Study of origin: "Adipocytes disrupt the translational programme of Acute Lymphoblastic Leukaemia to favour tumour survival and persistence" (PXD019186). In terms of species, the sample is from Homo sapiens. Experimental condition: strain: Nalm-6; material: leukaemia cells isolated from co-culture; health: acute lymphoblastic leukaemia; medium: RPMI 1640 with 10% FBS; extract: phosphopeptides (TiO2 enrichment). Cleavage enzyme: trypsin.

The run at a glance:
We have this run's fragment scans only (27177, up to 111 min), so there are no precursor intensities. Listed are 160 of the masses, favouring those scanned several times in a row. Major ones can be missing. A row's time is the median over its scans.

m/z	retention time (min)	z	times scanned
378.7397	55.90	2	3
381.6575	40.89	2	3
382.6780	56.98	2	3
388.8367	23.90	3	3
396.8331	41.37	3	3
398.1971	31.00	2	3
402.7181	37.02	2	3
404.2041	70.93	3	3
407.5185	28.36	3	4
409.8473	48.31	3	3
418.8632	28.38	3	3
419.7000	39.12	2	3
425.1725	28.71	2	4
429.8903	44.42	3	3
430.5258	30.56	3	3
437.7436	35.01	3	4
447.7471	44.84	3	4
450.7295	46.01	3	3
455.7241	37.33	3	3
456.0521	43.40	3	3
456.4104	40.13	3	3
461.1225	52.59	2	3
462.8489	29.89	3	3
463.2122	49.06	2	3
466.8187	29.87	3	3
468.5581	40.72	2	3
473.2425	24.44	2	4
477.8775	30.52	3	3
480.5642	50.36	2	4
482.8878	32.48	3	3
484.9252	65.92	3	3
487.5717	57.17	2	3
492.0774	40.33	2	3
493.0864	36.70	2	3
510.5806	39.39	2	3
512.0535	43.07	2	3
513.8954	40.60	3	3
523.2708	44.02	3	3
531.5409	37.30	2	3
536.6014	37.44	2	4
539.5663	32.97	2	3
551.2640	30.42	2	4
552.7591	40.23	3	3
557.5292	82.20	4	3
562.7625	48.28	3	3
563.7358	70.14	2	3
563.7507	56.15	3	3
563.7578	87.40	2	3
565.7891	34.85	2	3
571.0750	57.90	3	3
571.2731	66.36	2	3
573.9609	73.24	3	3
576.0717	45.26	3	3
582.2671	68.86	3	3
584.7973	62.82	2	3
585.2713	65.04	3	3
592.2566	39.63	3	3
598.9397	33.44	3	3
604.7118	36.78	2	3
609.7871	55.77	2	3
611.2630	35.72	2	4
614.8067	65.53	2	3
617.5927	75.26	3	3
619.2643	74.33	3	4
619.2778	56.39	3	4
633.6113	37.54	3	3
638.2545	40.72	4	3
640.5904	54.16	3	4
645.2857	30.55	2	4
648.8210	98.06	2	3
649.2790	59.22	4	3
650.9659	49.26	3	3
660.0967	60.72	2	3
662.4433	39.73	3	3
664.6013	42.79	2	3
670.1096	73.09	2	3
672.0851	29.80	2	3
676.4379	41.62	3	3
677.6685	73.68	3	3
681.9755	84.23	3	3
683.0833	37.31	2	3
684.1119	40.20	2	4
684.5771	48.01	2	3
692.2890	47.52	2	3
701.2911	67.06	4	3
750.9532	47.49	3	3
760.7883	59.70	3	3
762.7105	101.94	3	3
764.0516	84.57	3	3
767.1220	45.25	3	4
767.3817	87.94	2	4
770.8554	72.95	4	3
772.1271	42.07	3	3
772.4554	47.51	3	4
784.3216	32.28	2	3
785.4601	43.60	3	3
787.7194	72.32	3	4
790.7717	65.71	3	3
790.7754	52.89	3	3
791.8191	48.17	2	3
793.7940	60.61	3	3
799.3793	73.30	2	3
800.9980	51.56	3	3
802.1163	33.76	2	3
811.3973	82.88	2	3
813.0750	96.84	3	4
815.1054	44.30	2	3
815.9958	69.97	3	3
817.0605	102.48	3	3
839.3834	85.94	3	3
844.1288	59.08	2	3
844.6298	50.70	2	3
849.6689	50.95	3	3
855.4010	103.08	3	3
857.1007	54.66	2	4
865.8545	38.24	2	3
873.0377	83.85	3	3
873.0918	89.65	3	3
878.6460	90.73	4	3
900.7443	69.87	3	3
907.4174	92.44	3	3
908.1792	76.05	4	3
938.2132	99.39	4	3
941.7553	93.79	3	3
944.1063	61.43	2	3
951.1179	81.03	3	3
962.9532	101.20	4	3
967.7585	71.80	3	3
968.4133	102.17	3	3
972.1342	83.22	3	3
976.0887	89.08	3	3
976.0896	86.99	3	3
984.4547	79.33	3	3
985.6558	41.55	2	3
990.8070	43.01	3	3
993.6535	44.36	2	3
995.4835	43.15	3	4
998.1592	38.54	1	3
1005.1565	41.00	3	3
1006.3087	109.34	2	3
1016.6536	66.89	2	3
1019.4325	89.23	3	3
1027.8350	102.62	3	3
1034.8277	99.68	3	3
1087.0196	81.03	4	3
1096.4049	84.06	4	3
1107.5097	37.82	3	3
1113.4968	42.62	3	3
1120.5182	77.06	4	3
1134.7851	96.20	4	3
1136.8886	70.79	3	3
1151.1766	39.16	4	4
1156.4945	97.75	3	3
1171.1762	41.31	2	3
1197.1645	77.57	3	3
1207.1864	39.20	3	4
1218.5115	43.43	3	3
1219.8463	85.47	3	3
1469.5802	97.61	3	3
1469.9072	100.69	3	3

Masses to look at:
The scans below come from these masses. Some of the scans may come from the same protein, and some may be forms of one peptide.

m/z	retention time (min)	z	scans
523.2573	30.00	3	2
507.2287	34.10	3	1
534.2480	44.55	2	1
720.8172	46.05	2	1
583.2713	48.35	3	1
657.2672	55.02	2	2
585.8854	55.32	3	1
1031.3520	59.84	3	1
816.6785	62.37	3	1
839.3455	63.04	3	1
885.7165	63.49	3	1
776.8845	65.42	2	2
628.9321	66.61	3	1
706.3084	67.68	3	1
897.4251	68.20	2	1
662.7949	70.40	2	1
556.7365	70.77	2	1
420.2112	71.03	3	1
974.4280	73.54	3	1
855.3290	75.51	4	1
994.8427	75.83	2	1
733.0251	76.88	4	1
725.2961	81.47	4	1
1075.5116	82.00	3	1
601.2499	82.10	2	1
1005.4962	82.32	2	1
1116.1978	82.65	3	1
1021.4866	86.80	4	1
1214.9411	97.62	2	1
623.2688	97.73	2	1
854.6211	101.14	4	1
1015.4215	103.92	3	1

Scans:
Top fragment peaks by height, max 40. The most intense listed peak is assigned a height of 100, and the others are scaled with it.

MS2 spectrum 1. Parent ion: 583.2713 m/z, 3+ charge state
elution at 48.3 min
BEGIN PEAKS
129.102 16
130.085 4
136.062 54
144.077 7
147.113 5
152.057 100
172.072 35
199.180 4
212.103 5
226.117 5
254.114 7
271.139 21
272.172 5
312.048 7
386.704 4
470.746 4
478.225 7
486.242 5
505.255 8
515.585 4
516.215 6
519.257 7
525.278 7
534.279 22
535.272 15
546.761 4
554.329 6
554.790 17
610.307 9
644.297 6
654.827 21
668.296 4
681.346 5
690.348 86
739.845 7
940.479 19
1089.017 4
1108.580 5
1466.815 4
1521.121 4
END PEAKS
Peak annotations:
ion	m/z
y(2) +PR	272.172
y(5) +EEN	644.297
y(6)^2 +K	386.704
y(8) +PA	940.479
y(8)^2	470.746
y(11)^2 +EVS(+79.97)	668.296
b(2) +NG	172.072
b(3) +V	271.139
y(9)-H3PO4^2	505.255
y(10)-H3PO4	1108.580
y(10)-H3PO4^2	554.790
y(12)-H3PO4^2	654.827
y(13)-H3PO4^2	690.348
b(3)-NH3	254.114
a(2)	144.077
internal NP	212.103
Candidate: NGVAAEVS(+79.97)PAKEENPR (prob. 0.99)

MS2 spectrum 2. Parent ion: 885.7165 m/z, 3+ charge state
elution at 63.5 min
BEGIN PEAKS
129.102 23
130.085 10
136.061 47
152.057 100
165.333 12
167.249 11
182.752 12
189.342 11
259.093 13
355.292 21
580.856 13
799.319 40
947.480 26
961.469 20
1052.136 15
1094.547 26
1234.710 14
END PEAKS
Peak annotations:
ion	m/z
y(8)	947.480
y(9) +F	1094.547
b(7)	799.319
y(1)-H2O	129.102
y(1)-NH3	130.085
b(9)-H3PO4	961.469
Candidate: KLSSS(+79.97)SEPYEEDEFNDDQSIKK (prob. 0.15); else KLSS(+79.97)SSEPYEEDEFNDDQSIKK (prob. 0.15); else KLS(+79.97)SSSEPYEEDEFNDDQSIKK (prob. 0.15); else KLSSSS(+79.97)EPYEEDEFNDDQSIKK (prob. 0.15); else other (prob. 0.40)
Too few site-determining ions to place the modification firmly.

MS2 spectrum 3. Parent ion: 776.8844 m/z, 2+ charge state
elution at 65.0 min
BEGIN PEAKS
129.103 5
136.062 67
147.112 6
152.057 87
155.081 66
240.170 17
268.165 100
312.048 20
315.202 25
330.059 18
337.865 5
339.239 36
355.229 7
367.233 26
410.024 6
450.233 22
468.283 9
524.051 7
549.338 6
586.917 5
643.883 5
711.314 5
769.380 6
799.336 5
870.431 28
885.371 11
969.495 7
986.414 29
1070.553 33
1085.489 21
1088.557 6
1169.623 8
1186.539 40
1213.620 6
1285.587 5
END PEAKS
Peak annotations:
ion	m/z
y(1) +K	147.112
y(3) +PA	315.202
y(6) +QST(+79.97)	711.314
y(8) +SS	885.371
y(9) +T	986.414
y(10) +V	1085.489
y(11) +T	1186.539
y(12) +V	1285.587
b(2) +PG	155.081
b(3) +L	268.165
b(4) +V	367.233
b(5) +T	468.283
y(1)-H2O	129.103
y(11)-H3PO4	1088.557
b(6)-H2O	549.338
a(3)	240.170
a(4)	339.239
Candidate: PGLVTVTSSQST(+79.97)PAK (prob. 0.50); else PGLVTVTSSQS(+79.97)TPAK (prob. 0.20); else PGLVTVTSS(+79.97)QSTPAK (prob. 0.10); else PGLVTVTS(+79.97)SQSTPAK (prob. 0.10)
Too few site-determining ions to place the modification firmly.

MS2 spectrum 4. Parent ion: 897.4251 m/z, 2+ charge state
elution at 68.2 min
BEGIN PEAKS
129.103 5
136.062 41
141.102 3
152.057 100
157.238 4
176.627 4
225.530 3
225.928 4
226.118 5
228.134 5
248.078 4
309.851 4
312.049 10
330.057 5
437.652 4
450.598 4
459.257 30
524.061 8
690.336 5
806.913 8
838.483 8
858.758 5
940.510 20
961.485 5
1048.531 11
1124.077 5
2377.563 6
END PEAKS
Peak annotations: no assignments
Candidate: unknown

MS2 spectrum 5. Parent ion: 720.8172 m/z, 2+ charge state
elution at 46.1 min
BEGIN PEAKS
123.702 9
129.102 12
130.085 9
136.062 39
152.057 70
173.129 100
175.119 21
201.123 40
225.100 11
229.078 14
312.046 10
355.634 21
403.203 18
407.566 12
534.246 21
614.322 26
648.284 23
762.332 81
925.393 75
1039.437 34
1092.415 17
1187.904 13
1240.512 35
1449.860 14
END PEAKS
Peak annotations:
ion	m/z
y(1) +R	175.119
y(3) +NN	403.203
y(4) +M	534.246
y(5) +N	648.284
y(6) +N	762.332
y(7) +Y	925.393
y(8) +N	1039.437
y(10) +SN	1240.512
b(2) +SL	201.123
a(2)	173.129
Candidate: SLSNNYNNMNNR (prob. 0.99)

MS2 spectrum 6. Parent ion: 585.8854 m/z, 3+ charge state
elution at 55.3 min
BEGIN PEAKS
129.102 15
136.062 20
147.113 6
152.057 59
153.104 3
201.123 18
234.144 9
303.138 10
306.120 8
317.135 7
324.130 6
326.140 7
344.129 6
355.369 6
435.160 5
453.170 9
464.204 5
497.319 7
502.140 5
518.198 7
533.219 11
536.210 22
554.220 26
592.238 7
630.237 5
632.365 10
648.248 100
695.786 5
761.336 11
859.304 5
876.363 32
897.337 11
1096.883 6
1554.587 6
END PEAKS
Peak annotations:
ion	m/z
y(1) +K	147.113
y(2) +S	234.144
y(4) +DD	464.204
y(7) +IDS(+79.97)	859.304
b(3) +EGH	324.130
b(4) +E	453.170
b(5) +T	554.220
b(6)^2 +P	326.140
b(8) +MD	897.337
y(1)-H2O	129.102
y(5)-H3PO4	533.219
y(6)-H3PO4	648.248
y(7)-H3PO4	761.336
y(8)-H3PO4	876.363
b(3)-H2O	306.120
b(4)-H2O	435.160
b(5)-H2O	536.210
b(6)-H2O^2	317.135
internal PMD	344.129
Candidate: EGHETPMDIDS(+79.97)DDSK (prob. 0.95)

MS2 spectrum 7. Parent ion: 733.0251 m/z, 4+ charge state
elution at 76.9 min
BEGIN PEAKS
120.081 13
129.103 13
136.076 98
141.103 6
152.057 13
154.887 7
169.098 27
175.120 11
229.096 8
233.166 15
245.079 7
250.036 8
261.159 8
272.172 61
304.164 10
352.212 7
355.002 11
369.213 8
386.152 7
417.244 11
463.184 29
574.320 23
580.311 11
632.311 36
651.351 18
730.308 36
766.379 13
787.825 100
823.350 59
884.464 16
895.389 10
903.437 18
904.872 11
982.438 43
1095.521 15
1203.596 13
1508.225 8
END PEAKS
Peak annotations:
ion	m/z
y(1) +R	175.120
y(2) +E	304.164
y(3) +L	417.244
y(4) +Y	580.311
y(5) +A	651.351
y(6) +D	766.379
y(7) +H	903.437
y(12)-H3PO4^2	730.308
y(13)-H3PO4^2	787.825
y(14)-H3PO4^2	823.350
y(15)-H3PO4^2	904.872
internal DE	245.079
internal PSYD	463.184
imm. Y	136.076
Candidate: EGMNPSYDEYADS(+79.97)DEDQHDAYLER (prob. 0.90)

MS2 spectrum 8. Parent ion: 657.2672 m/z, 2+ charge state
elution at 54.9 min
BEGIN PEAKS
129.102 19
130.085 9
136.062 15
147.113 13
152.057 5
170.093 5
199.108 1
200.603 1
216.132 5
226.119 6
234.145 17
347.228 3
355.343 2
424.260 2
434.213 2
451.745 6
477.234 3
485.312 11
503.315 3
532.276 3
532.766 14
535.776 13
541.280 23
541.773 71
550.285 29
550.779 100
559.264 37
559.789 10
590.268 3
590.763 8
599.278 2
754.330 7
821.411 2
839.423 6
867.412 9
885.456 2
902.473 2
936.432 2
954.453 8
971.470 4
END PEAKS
Peak annotations:
ion	m/z
y(1) +K	147.113
y(2) +S	234.145
y(3) +L	347.228
y(1)-H2O	129.102
y(1)-NH3	130.085
y(2)-H2O	216.132
Candidate: QSS(+79.97)S(+79.97)RFNLSK (prob. 0.35); else QS(+79.97)SS(+79.97)RFNLSK (prob. 0.30); else QS(+79.97)S(+79.97)SRFNLSK (prob. 0.25)
Too few site-determining ions to place the modification firmly.

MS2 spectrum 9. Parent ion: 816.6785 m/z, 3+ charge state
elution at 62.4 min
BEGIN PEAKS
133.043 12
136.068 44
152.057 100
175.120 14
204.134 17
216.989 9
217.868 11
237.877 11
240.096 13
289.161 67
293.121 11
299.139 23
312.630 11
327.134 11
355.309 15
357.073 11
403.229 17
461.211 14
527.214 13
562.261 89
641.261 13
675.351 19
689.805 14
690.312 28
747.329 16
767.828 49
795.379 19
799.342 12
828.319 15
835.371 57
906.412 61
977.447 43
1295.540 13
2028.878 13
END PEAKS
Peak annotations:
ion	m/z
y(1) +R	175.120
y(2) +N	289.161
y(4) +GD	461.211
y(5) +T	562.261
y(6) +I	675.351
y(7) +C(+57.02)	835.371
y(8) +A	906.412
y(9) +A	977.447
y(12) +GTC(+57.02)	1295.540
y(14)^2 +PT	747.329
b(2) +YY	327.134
y(13)-H2O^2	689.805
a(2)	299.139
imm. C(cam)	133.043
Candidate: YYEQNEQPTGTC(+57.02)AAC(+57.02)ITGDNR (prob. 0.99)

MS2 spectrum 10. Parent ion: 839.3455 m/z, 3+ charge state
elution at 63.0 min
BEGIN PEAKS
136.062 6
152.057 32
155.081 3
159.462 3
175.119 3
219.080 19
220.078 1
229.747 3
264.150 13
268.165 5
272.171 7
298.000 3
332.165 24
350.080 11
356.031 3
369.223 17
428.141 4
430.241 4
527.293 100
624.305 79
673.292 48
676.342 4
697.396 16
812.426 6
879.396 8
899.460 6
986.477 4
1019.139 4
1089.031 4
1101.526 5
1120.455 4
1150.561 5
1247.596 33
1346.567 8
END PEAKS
Peak annotations:
ion	m/z
y(1) +R	175.119
y(2) +P	272.171
y(4) +SA	430.241
y(5) +P	527.293
y(5)^2	264.150
y(7) +GI	697.396
y(8) +D	812.426
y(9) +S	899.460
y(11) +DS	1101.526
b(10)	1120.455
internal GIP	268.165
Candidate: KSNC(+57.02)LGTDEDS(+79.97)QDSSDGIPSAPR (prob. 0.80); else other (prob. 0.20)

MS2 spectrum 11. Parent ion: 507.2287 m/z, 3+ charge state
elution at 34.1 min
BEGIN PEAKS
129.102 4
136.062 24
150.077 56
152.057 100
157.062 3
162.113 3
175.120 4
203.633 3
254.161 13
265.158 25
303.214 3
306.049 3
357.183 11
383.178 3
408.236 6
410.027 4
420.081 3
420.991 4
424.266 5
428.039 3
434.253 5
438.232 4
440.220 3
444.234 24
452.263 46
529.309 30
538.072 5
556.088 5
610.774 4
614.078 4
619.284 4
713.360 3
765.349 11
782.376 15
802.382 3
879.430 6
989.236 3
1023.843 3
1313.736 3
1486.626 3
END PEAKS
Peak annotations:
ion	m/z
y(2) +RK	303.214
y(4) +PE	529.309
y(4)^2	265.158
b(2) +RP	254.161
b(4) +PT	452.263
y(1)-H2O	129.102
y(6)-H3PO4	713.360
y(6)-H3PO4^2	357.183
b(4)-H2O	434.253
a(4)	424.266
Candidate: RPPTPC(+57.02)S(+79.97)DPERK (prob. 0.90)

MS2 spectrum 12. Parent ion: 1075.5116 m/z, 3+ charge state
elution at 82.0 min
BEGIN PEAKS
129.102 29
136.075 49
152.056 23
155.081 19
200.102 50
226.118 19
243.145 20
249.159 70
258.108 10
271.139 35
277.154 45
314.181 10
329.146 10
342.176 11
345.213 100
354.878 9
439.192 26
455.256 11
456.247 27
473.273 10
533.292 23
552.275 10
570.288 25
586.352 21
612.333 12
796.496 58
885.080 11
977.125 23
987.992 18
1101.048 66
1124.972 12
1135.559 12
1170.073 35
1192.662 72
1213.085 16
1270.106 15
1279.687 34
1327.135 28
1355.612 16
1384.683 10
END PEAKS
Peak annotations:
ion	m/z
y(3) +PTK	345.213
y(4) +Q	473.273
y(5) +L	586.352
y(7) +PL	796.496
y(12)	1192.662
y(13) +S	1279.687
y(20)^2	987.992
y(22)^2 +PE	1101.048
y(27)^2	1384.683
b(3) +GAA	200.102
b(4) +A	271.139
b(5) +A	342.176
b(7) +DL	570.288
y(1)-H2O	129.102
y(4)-H2O	455.256
y(4)-NH3	456.247
y(23)-H3PO4^2	1135.559
b(6)-H2O	439.192
b(7)-H2O	552.275
a(4)	243.145
a(5)	314.181
internal PG	155.081
internal QP	226.118
internal AAD	258.108
internal AAAD	329.146
Candidate: GAAAADLLSSS(+79.97)PESQHGGTQSPGGGQPLLQPTK (prob. 0.80); else GAAAADLLS(+79.97)SSPESQHGGTQSPGGGQPLLQPTK (prob. 0.05); else other (prob. 0.15)
Too few site-determining ions to place the modification firmly.

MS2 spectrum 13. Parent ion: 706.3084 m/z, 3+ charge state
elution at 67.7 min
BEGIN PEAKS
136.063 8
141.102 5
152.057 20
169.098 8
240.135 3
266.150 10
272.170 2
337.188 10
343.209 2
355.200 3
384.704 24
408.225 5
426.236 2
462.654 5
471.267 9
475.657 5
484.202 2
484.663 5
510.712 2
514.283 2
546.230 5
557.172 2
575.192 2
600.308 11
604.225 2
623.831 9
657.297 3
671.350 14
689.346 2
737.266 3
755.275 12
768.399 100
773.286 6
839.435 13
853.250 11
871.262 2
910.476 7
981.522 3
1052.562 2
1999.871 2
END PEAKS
Peak annotations:
ion	m/z
y(2) +PR	272.170
y(3) +A	343.209
y(4) +Q	471.267
y(5) +E	600.308
y(6) +A	671.350
y(7) +P	768.399
y(7)^2	384.704
y(8) +A	839.435
y(9) +A	910.476
y(10) +A	981.522
y(11) +A	1052.562
y(13)^2 +PP	623.831
b(8)	871.262
b(6)-H3PO4	575.192
b(8)-H3PO4	773.286
b(8)-H2O	853.250
internal PA-CO	141.102
internal PA	169.098
internal PAA	240.135
internal PPA	266.150
internal PPAA	337.188
internal PPAAA	408.225
Candidate: GPS(+79.97)PSS(+79.97)PTPPAAAAPAEQAPR (prob. 0.55); else GPSPS(+79.97)S(+79.97)PTPPAAAAPAEQAPR (prob. 0.20); else GPS(+79.97)PS(+79.97)SPTPPAAAAPAEQAPR (prob. 0.15)
Too few site-determining ions to place the modification firmly.

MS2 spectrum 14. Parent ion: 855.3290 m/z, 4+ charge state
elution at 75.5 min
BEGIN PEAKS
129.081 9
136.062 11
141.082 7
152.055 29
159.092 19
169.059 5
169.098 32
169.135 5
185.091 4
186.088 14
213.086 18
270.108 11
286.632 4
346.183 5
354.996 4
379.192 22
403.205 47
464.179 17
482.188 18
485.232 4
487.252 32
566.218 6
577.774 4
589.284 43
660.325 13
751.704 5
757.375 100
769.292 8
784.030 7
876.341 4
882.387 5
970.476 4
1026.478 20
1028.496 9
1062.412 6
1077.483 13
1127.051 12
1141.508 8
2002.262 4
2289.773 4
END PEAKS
Peak annotations:
ion	m/z
y(4)	346.183
y(5) +G	403.205
y(6) +W	589.284
y(7) +A	660.325
y(8) +P	757.375
y(8)^2	379.192
y(10)^2 +PD	485.232
y(11) +G	1026.478
y(12) +D	1141.508
b(2) +GQ	186.088
y(6)-NH3^2	286.632
b(2)-NH3	169.059
internal PA	169.098
internal PD-CO	185.091
internal PD	213.086
internal PDG	270.108
internal PDGPD	482.188
imm. W	159.092
Candidate: GQPGPNHEEDADS(+79.97)YENMDNPDGPDPAWGGGGR (prob. 0.70); else GQPGPNHEEDADSY(+79.97)ENMDNPDGPDPAWGGGGR (prob. 0.20)
Too few site-determining ions to place the modification firmly.

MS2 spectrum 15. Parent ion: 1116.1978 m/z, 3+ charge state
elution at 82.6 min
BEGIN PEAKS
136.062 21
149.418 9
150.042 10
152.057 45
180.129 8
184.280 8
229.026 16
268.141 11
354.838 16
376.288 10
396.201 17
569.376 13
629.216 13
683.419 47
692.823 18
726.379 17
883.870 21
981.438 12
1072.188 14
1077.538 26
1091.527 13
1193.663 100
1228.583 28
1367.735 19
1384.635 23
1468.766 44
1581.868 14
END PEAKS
Peak annotations:
ion	m/z
y(5)	569.376
y(6) +N	683.419
y(11)	1193.663
y(13) +SS	1367.735
y(14) +T	1468.766
y(15) +I	1581.868
b(2) +(-17.03)-QR	268.141
b(3) +Q	396.201
b(10)	1091.527
b(11) +H	1228.583
y(14)-NH3^2	726.379
b(13)-H3PO4	1384.635
b(13)-H3PO4^2	692.823
b(18)-H2O^2	981.438
Candidate: (-17.03)-QRQPPGTQQSHSS(+79.97)PGEITSSPQGLDNPALLR (prob. 0.65); else (-17.03)-QRQPPGTQQSHS(+79.97)SPGEITSSPQGLDNPALLR (prob. 0.20)
Too few site-determining ions to place the modification firmly.

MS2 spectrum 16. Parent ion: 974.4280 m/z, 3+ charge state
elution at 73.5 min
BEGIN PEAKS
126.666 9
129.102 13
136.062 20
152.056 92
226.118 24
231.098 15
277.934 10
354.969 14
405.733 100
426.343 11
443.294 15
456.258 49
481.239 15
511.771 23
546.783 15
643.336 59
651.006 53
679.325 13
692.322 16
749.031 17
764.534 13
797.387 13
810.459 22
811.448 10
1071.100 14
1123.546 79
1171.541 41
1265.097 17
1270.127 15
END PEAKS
Peak annotations:
ion	m/z
y(4)	456.258
y(7) +PTR	810.459
y(7)^2	405.733
y(9)^2 +PD	511.771
y(12)^2 +PPS(+79.97)	692.322
b(5)	481.239
y(10)-H2O	1171.541
y(12)-H3PO4^2	643.336
internal PQ	226.118
Candidate: APSPQPGPGPIC(+57.02)PDS(+79.97)PPS(+79.97)PDPTRPPSR (prob. 0.55); else other (prob. 0.45)

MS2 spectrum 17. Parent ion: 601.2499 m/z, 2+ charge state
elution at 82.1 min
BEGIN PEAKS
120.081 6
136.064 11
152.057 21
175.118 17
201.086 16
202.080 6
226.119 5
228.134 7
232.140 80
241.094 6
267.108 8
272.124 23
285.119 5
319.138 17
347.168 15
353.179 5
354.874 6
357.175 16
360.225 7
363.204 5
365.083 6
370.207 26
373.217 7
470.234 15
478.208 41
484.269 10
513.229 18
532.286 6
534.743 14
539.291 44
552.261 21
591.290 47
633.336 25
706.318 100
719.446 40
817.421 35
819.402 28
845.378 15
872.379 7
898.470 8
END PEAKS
Peak annotations:
ion	m/z
y(1) +R	175.118
y(2) +G	232.140
y(3) +D	347.168
y(4) +M	478.208
y(5) +I	591.290
y(6) +D	706.318
y(7) +L	819.402
b(2) +SN	202.080
b(3)-H3PO4	285.119
b(3)-H2O	365.083
b(5)-H3PO4	513.229
b(8)-H3PO4	872.379
precursor-H3PO4^2	552.261
Candidate: SNT(+79.97)LDIMDGR (prob. 0.50); else S(+79.97)NTLDIMDGR (prob. 0.50)
Too few site-determining ions to place the modification firmly.

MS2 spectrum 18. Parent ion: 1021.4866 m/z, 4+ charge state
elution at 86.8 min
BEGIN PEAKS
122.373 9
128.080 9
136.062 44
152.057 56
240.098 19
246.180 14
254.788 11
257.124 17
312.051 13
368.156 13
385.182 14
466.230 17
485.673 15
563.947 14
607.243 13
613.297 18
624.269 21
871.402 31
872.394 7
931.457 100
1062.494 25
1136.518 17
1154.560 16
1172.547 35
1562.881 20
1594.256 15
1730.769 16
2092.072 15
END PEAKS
Peak annotations:
ion	m/z
y(2) +VK	246.180
y(8)	931.457
y(8)^2	466.230
y(9) +M	1062.494
b(7)	871.402
b(10) +TSL	1172.547
b(4)-NH3^2	240.098
b(5)-H2O	607.243
b(10)-H2O	1154.560
b(11)-H2O^2	613.297
internal QQ	257.124
internal QQQ	385.182
Candidate: TQHEEFVTSLAQQQQQQQQQQQQLQMPQMEAEVK (prob. 0.60); else other (prob. 0.40)

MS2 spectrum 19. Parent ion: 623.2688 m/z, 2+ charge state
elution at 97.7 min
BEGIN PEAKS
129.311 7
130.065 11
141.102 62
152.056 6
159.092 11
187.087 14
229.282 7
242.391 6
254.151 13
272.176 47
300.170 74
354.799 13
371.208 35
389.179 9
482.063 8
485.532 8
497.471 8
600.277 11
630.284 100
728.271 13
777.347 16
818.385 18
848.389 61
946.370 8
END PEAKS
Peak annotations:
ion	m/z
y(6)	728.271
y(8) +AF	946.370
b(2) +LW	300.170
b(3) +A	371.208
y(6)-H3PO4	630.284
y(7)-H3PO4	777.347
y(7)-H3PO4^2	389.179
y(8)-H3PO4	848.389
a(2)	272.176
imm. W	159.092
Candidate: LWAFPSDS(+79.97)SR (prob. 0.35); else LWAFPSDSS(+79.97)R (prob. 0.30); else LWAFPS(+79.97)DSSR (prob. 0.25)
Too few site-determining ions to place the modification firmly.

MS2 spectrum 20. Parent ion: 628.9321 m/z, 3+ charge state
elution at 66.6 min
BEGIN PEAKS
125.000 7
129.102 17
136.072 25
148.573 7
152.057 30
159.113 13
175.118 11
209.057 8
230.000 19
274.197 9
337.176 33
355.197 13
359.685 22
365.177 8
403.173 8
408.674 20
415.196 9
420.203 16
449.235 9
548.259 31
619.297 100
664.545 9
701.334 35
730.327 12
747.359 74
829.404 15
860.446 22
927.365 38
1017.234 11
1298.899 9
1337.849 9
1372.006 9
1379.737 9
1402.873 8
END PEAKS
Peak annotations:
ion	m/z
y(1) +R	175.118
y(3) +MN	420.203
y(4) +Q	548.259
y(5) +A	619.297
y(6) +Q	747.359
y(7) +L	860.446
y(3)-NH3	403.173
y(6)-NH3	730.327
b(8)-H3PO4	927.365
Candidate: S(+79.97)VSRGS(+79.97)YQLQAQMNR (prob. 0.25); else S(+79.97)VS(+79.97)RGSYQLQAQMNR (prob. 0.20); else S(+79.97)VSRGSY(+79.97)QLQAQMNR (prob. 0.15); else SVS(+79.97)RGS(+79.97)YQLQAQMNR (prob. 0.15); else other (prob. 0.25)
Too few site-determining ions to place the modification firmly.

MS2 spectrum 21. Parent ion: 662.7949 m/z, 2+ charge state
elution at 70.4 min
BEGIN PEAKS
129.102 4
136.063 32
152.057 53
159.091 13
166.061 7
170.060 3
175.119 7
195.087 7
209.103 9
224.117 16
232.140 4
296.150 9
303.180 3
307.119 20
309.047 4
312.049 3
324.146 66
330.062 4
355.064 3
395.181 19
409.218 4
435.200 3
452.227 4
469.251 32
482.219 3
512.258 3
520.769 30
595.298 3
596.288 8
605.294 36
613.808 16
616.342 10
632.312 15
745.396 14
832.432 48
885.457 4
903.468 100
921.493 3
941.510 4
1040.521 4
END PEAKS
Peak annotations:
ion	m/z
y(1) +R	175.119
y(2) +G	232.140
b(2) +WH	324.146
b(3) +A	395.181
b(4) +S	482.219
b(5) +L	595.298
y(5)-H3PO4	469.251
y(6)-H3PO4	632.312
y(7)-H3PO4	745.396
y(8)-H3PO4	832.432
y(9)-H3PO4	903.468
y(10)-H3PO4	1040.521
y(10)-H3PO4^2	520.769
a(2)	296.150
precursor-H3PO4^2	613.808
internal HA	209.103
internal HASL	409.218
imm. W	159.091
Candidate: WHASLYPAS(+79.97)GR (prob. 0.99)

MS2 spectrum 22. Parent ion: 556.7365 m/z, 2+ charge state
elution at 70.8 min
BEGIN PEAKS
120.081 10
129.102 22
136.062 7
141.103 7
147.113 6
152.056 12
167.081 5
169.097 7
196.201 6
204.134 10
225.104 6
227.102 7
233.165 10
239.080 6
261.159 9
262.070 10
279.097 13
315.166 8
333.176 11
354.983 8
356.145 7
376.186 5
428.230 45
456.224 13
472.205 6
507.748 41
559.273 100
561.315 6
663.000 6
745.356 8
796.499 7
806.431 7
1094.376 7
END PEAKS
Peak annotations:
ion	m/z
y(1) +K	147.113
y(2) +G	204.134
y(3) +E	333.176
y(5) +PE	559.273
y(6) +W	745.356
y(1)-H2O	129.102
y(3)-H2O	315.166
b(2)-H3PO4	169.097
b(4)-H3PO4	456.224
a(2)	239.080
precursor-H3PO4^2	507.748
internal PE	227.102
internal PEE	356.145
Candidate: S(+79.97)VTWPEEGK (prob. 0.95)

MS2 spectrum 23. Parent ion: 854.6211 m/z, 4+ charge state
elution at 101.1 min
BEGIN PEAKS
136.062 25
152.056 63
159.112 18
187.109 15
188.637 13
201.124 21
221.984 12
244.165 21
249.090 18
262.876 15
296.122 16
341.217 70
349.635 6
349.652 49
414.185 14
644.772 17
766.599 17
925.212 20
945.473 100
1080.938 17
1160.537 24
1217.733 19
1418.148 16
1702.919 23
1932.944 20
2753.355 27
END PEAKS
Peak annotations:
ion	m/z
y(2) +PK	244.165
y(3) +P	341.217
y(19)^2	1160.537
b(2) +SV	187.109
b(19)-NH3^2	1080.938
a(2)	159.112
Candidate: SVS(+79.97)PESNDSISEELNHFKPIVC(+57.02)S(+79.97)PC(+57.02)TPPK (prob. 0.25); else SVS(+79.97)PESNDSISEELNHFKPIVC(+57.02)SPC(+57.02)T(+79.97)PPK (prob. 0.10); else SVSPES(+79.97)NDSISEELNHFKPIVC(+57.02)S(+79.97)PC(+57.02)TPPK (prob. 0.05); else other (prob. 0.60)
Too few site-determining ions to place the modification firmly.

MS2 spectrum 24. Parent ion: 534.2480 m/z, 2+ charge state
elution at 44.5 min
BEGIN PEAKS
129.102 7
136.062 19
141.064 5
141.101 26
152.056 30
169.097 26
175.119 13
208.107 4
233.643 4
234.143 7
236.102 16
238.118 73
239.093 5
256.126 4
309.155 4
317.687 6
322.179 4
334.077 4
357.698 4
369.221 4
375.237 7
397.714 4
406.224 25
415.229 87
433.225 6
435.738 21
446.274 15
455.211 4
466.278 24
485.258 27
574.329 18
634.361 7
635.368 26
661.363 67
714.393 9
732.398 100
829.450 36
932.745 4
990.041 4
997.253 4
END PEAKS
Peak annotations:
ion	m/z
y(1) +R	175.119
y(3) +SL	375.237
y(4) +A	446.274
y(5) +Q	574.329
y(6) +S	661.363
y(7) +A	732.398
y(8) +P	829.450
y(8)^2	415.229
y(6)-H2O^2	322.179
y(7)-H2O	714.393
y(7)-H2O^2	357.698
y(8)-H2O^2	406.224
b(2)-H3PO4	141.064
b(3)-H3PO4	238.118
b(4)-H3PO4	309.155
precursor-H3PO4^2	485.258
internal AP-CO	141.101
internal AP	169.097
Candidate: S(+79.97)APASQASLR (prob. 0.99)

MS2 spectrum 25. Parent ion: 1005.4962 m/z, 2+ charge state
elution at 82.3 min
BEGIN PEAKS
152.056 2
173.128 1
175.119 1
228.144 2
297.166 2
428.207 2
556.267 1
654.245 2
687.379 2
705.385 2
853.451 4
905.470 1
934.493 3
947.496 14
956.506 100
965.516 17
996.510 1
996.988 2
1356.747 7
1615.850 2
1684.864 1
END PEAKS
Peak annotations:
ion	m/z
y(1) +R	175.119
y(7)	705.385
y(9) +AE	905.470
y(13)	1356.747
y(15) +MQ	1615.850
b(2) +RA	228.144
b(5) +S(+79.97)MQ	654.245
y(7)-H2O	687.379
y(16)-H3PO4	1684.864
b(3)-H3PO4	297.166
b(4)-H3PO4	428.207
b(5)-H3PO4	556.267
precursor-H3PO4^2	956.506
precursor-NH3^2	996.988
Candidate: RAS(+79.97)MQPIQIAEGTGITTR (prob. 0.90)

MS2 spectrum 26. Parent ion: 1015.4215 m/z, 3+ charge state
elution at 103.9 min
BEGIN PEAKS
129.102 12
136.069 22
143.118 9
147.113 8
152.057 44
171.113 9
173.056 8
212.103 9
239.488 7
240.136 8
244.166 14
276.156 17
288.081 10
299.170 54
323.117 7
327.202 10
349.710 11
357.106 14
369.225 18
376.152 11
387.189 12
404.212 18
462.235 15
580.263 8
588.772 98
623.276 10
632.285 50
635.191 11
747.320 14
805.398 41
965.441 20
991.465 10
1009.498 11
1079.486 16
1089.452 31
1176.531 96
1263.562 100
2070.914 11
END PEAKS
Peak annotations:
ion	m/z
y(1) +K	147.113
y(2) +E	276.156
y(3) +Q	404.212
y(7)	805.398
y(8) +C(+57.02)	965.441
y(9) +N	1079.486
y(10) +P	1176.531
y(10)^2	588.772
y(11) +S	1263.562
y(11)^2	632.285
b(2) +GI	171.113
b(3) +Q	299.170
b(4) +Y	462.235
y(1)-H2O	129.102
y(3)-NH3	387.189
y(10)-NH3^2	580.263
y(11)-H2O^2	623.276
a(2)	143.118
internal PN	212.103
Candidate: GIQYIDLS(+79.97)S(+79.97)DSEDVVSPNC(+57.02)SNTVQEK (prob. 0.35); else GIQYIDLS(+79.97)SDS(+79.97)EDVVSPNC(+57.02)SNTVQEK (prob. 0.35); else GIQYIDLSS(+79.97)DS(+79.97)EDVVSPNC(+57.02)SNTVQEK (prob. 0.20)
Too few site-determining ions to place the modification firmly.

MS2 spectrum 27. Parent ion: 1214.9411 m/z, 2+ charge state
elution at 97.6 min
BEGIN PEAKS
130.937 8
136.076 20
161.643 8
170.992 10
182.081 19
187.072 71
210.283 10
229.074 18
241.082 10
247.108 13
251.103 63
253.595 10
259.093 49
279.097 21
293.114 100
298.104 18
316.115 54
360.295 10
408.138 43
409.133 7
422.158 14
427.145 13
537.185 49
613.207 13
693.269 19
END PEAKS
Peak annotations:
ion	m/z
y(1) +Y	182.081
b(2) +DY	279.097
b(3) +E	408.138
b(4) +E	537.185
b(6) +VG	693.269
y(2)-H2O	293.114
y(3)-H2O	422.158
a(2)	251.103
internal EG	187.072
internal EE-H2O	241.082
internal EE	259.093
internal EGE-H2O	298.104
internal EGE	316.115
imm. Y	136.076
Candidate: DYEEVGVDS(+79.97)VEGEGEEEGEEY (prob. 0.80); else other (prob. 0.20)

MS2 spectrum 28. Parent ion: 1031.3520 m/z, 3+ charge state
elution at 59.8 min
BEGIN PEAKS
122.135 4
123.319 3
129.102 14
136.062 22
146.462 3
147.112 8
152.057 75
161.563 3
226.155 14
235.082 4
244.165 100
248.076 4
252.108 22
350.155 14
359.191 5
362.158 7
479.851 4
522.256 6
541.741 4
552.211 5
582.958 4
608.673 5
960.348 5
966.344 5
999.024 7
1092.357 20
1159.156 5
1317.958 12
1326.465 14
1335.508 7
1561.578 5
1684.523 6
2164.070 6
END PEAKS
Peak annotations:
ion	m/z
y(1) +K	147.112
y(2) +P	244.165
y(3) +D	359.191
y(4) +Y	522.256
b(2) +HN	252.108
b(5) +QGD	552.211
y(1)-H2O	129.102
y(2)-H2O	226.155
y(12)-H3PO4	1335.508
b(2)-NH3	235.082
b(3)-H2O	362.158
b(14)-H3PO4	1561.578
Candidate: HNQGDS(+79.97)DDDVEETHPMDGNDS(+79.97)DYDPK (prob. 0.60); else HNQGDSDDDVEET(+79.97)HPMDGNDS(+79.97)DYDPK (prob. 0.30)
Too few site-determining ions to place the modification firmly.

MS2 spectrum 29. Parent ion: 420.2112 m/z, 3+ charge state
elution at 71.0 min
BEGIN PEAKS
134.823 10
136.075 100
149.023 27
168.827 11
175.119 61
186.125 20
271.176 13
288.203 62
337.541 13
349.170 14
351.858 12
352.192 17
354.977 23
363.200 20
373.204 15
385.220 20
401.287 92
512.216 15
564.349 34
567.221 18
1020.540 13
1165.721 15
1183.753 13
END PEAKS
Peak annotations:
ion	m/z
y(1) +R	175.119
y(2) +L	288.203
y(3) +L	401.287
y(4) +Y	564.349
b(2) +KG	186.125
b(5) +S(+79.97)VD	567.221
y(2)-NH3	271.176
imm. Y	136.075
Candidate: KGS(+79.97)VDQYLLR (prob. 0.98)

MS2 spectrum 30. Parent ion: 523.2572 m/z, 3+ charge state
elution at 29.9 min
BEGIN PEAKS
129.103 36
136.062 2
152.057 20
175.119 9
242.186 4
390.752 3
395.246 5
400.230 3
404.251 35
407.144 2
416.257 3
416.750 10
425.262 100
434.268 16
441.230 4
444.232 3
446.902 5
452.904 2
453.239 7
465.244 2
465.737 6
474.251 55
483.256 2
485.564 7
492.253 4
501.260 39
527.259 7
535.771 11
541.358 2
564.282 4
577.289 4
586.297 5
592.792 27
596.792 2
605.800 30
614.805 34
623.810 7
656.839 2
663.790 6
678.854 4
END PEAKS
Peak annotations:
ion	m/z
y(1) +R	175.119
y(3) +PQ	400.230
y(9)^2	501.260
y(12)^2 +GTS(+79.97)	663.790
y(13)^3 +K	485.564
b(2) +LK	242.186
y(9)-H2O^2	492.253
y(10)-H3PO4^2	535.771
y(11)-H3PO4^2	586.297
y(12)-H3PO4^2	614.805
y(13)-H3PO4^2	678.854
Candidate: LKGTS(+79.97)PSSSSRPQR (prob. 0.90)

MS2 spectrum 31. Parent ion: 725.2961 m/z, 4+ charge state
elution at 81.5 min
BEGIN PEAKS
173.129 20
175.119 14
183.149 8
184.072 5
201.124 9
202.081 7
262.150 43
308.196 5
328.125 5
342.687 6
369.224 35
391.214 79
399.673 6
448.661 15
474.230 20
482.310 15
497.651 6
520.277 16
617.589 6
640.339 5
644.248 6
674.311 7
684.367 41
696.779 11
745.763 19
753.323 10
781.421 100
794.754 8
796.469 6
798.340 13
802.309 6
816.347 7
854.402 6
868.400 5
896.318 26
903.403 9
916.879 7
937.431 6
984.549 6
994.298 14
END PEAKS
Peak annotations:
ion	m/z
y(1) +R	175.119
y(2) +S	262.150
y(4) +PD	474.230
y(6) +PI	684.367
y(6)^2	342.687
y(7) +P	781.421
y(7)^2	391.214
b(13)^2	794.754
b(7)-H3PO4	994.298
b(7)-H3PO4^2	497.651
b(13)-H3PO4^2	745.763
b(14)-H3PO4^2	802.309
internal SN-H2O	184.072
internal SN	202.081
internal PPI	308.196
internal PPIPD	520.277
Candidate: S(+79.97)RS(+79.97)RS(+79.97)PT(+79.97)PPSSAGLGSNSAPPIPDSR (prob. 0.65); else other (prob. 0.35)

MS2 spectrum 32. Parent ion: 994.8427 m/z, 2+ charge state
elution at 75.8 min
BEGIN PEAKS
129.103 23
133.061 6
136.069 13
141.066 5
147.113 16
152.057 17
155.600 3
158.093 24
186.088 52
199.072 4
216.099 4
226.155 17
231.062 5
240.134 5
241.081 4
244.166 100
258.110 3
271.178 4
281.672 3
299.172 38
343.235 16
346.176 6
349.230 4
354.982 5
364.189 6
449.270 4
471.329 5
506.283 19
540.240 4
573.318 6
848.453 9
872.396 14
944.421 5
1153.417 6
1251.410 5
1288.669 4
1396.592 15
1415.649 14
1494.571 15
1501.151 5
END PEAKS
Peak annotations:
ion	m/z
y(1) +K	147.113
y(2) +P	244.166
y(3) +V	343.235
b(2) +NA	186.088
b(3) +I	299.172
y(1)-H2O	129.103
y(2)-H2O	226.155
y(8)-H3PO4	872.396
a(2)	158.093
a(3)	271.178
Candidate: NAIAS(+79.97)DS(+79.97)EADS(+79.97)DTEVPK (prob. 0.80); else other (prob. 0.20)

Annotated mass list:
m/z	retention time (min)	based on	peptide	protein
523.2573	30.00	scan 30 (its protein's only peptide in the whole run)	LKGTS(+79.97)PSSSSRPQR	NUP93 (rests on one peptide)
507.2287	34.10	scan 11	RPPTPC(+57.02)S(+79.97)DPERK	HIRIP3
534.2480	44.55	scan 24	S(+79.97)APASQASLR	NUMA1
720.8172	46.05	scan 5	SLSNNYNNMNNR	USP15
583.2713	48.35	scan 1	NGVAAEVS(+79.97)PAKEENPR	HIRIP3
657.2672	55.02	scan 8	QSS(+79.97)S(+79.97)RFNLSK (site uncertain)	PPP2R5D
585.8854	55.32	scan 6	EGHETPMDIDS(+79.97)DDSK	DTX3L
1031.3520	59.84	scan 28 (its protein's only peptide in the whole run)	HNQGDS(+79.97)DDDVEETHPMDGNDS(+79.97)DYDPK (site uncertain)	RCOR3 (rests on one peptide)
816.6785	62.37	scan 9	YYEQNEQPTGTC(+57.02)AAC(+57.02)ITGDNR	ADK
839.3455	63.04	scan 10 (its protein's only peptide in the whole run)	KSNC(+57.02)LGTDEDS(+79.97)QDSSDGIPSAPR (uncertain)	KAT5, if the peptide is right (rests on one peptide)
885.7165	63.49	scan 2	KLSSS(+79.97)SEPYEEDEFNDDQSIKK (only a guess)	SMARCAD1, if the peptide is right
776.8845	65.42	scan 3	PGLVTVTSSQST(+79.97)PAK (site uncertain)	DTL
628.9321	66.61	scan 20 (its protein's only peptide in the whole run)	S(+79.97)VSRGS(+79.97)YQLQAQMNR (only a guess)	WDR13, if the peptide is right (rests on one peptide)
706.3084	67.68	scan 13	GPS(+79.97)PSS(+79.97)PTPPAAAAPAEQAPR (site uncertain)	GLCCI1
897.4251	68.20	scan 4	not assigned	-
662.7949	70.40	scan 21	WHASLYPAS(+79.97)GR	EIF4ENIF1
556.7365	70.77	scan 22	S(+79.97)VTWPEEGK	PPP1R10
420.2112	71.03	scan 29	KGS(+79.97)VDQYLLR	RNF169
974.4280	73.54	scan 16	APSPQPGPGPIC(+57.02)PDS(+79.97)PPS(+79.97)PDPTRPPSR (uncertain)	GRID2IP, if the peptide is right
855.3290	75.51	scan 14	GQPGPNHEEDADS(+79.97)YENMDNPDGPDPAWGGGGR (site uncertain)	CD19
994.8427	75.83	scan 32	NAIAS(+79.97)DS(+79.97)EADS(+79.97)DTEVPK (uncertain)	LEO1, if the peptide is right
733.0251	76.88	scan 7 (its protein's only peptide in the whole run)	EGMNPSYDEYADS(+79.97)DEDQHDAYLER	SSRP1 (rests on one peptide)
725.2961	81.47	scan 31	S(+79.97)RS(+79.97)RS(+79.97)PT(+79.97)PPSSAGLGSNSAPPIPDSR (uncertain)	CHERP, if the peptide is right
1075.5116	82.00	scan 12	GAAAADLLSSS(+79.97)PESQHGGTQSPGGGQPLLQPTK (site uncertain)	PTPN23
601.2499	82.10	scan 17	SNT(+79.97)LDIMDGR (site uncertain)	FRYL
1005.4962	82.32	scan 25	RAS(+79.97)MQPIQIAEGTGITTR	NUMA1
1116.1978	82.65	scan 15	(-17.03)-QRQPPGTQQSHSS(+79.97)PGEITSSPQGLDNPALLR (site uncertain)	DDI2
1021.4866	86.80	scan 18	TQHEEFVTSLAQQQQQQQQQQQQLQMPQMEAEVK (uncertain)	CHERP, if the peptide is right
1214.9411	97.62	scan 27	DYEEVGVDS(+79.97)VEGEGEEEGEEY (uncertain)	TUBA1B (or a close relative), if the peptide is right
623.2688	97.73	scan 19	LWAFPSDS(+79.97)SR (site uncertain)	BBX
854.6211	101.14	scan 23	SVS(+79.97)PESNDSISEELNHFKPIVC(+57.02)S(+79.97)PC(+57.02)TPPK (only a guess)	RNF169, if the peptide is right
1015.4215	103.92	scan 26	GIQYIDLS(+79.97)S(+79.97)DSEDVVSPNC(+57.02)SNTVQEK (site uncertain)	SMARCAD1

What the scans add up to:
- Scans 1 and 11: 2 peptides of HIRA-interacting protein 3 (HIRIP3, Q9BW71). These scans cover residues 81-92 and 118-133 of its 556 residues.
- Scans 24 and 25: 2 peptides of Nuclear mitotic apparatus protein 1 (NUMA1, Q14980). These scans cover residues 1840-1849 and 1967-1984 of its 2115 residues.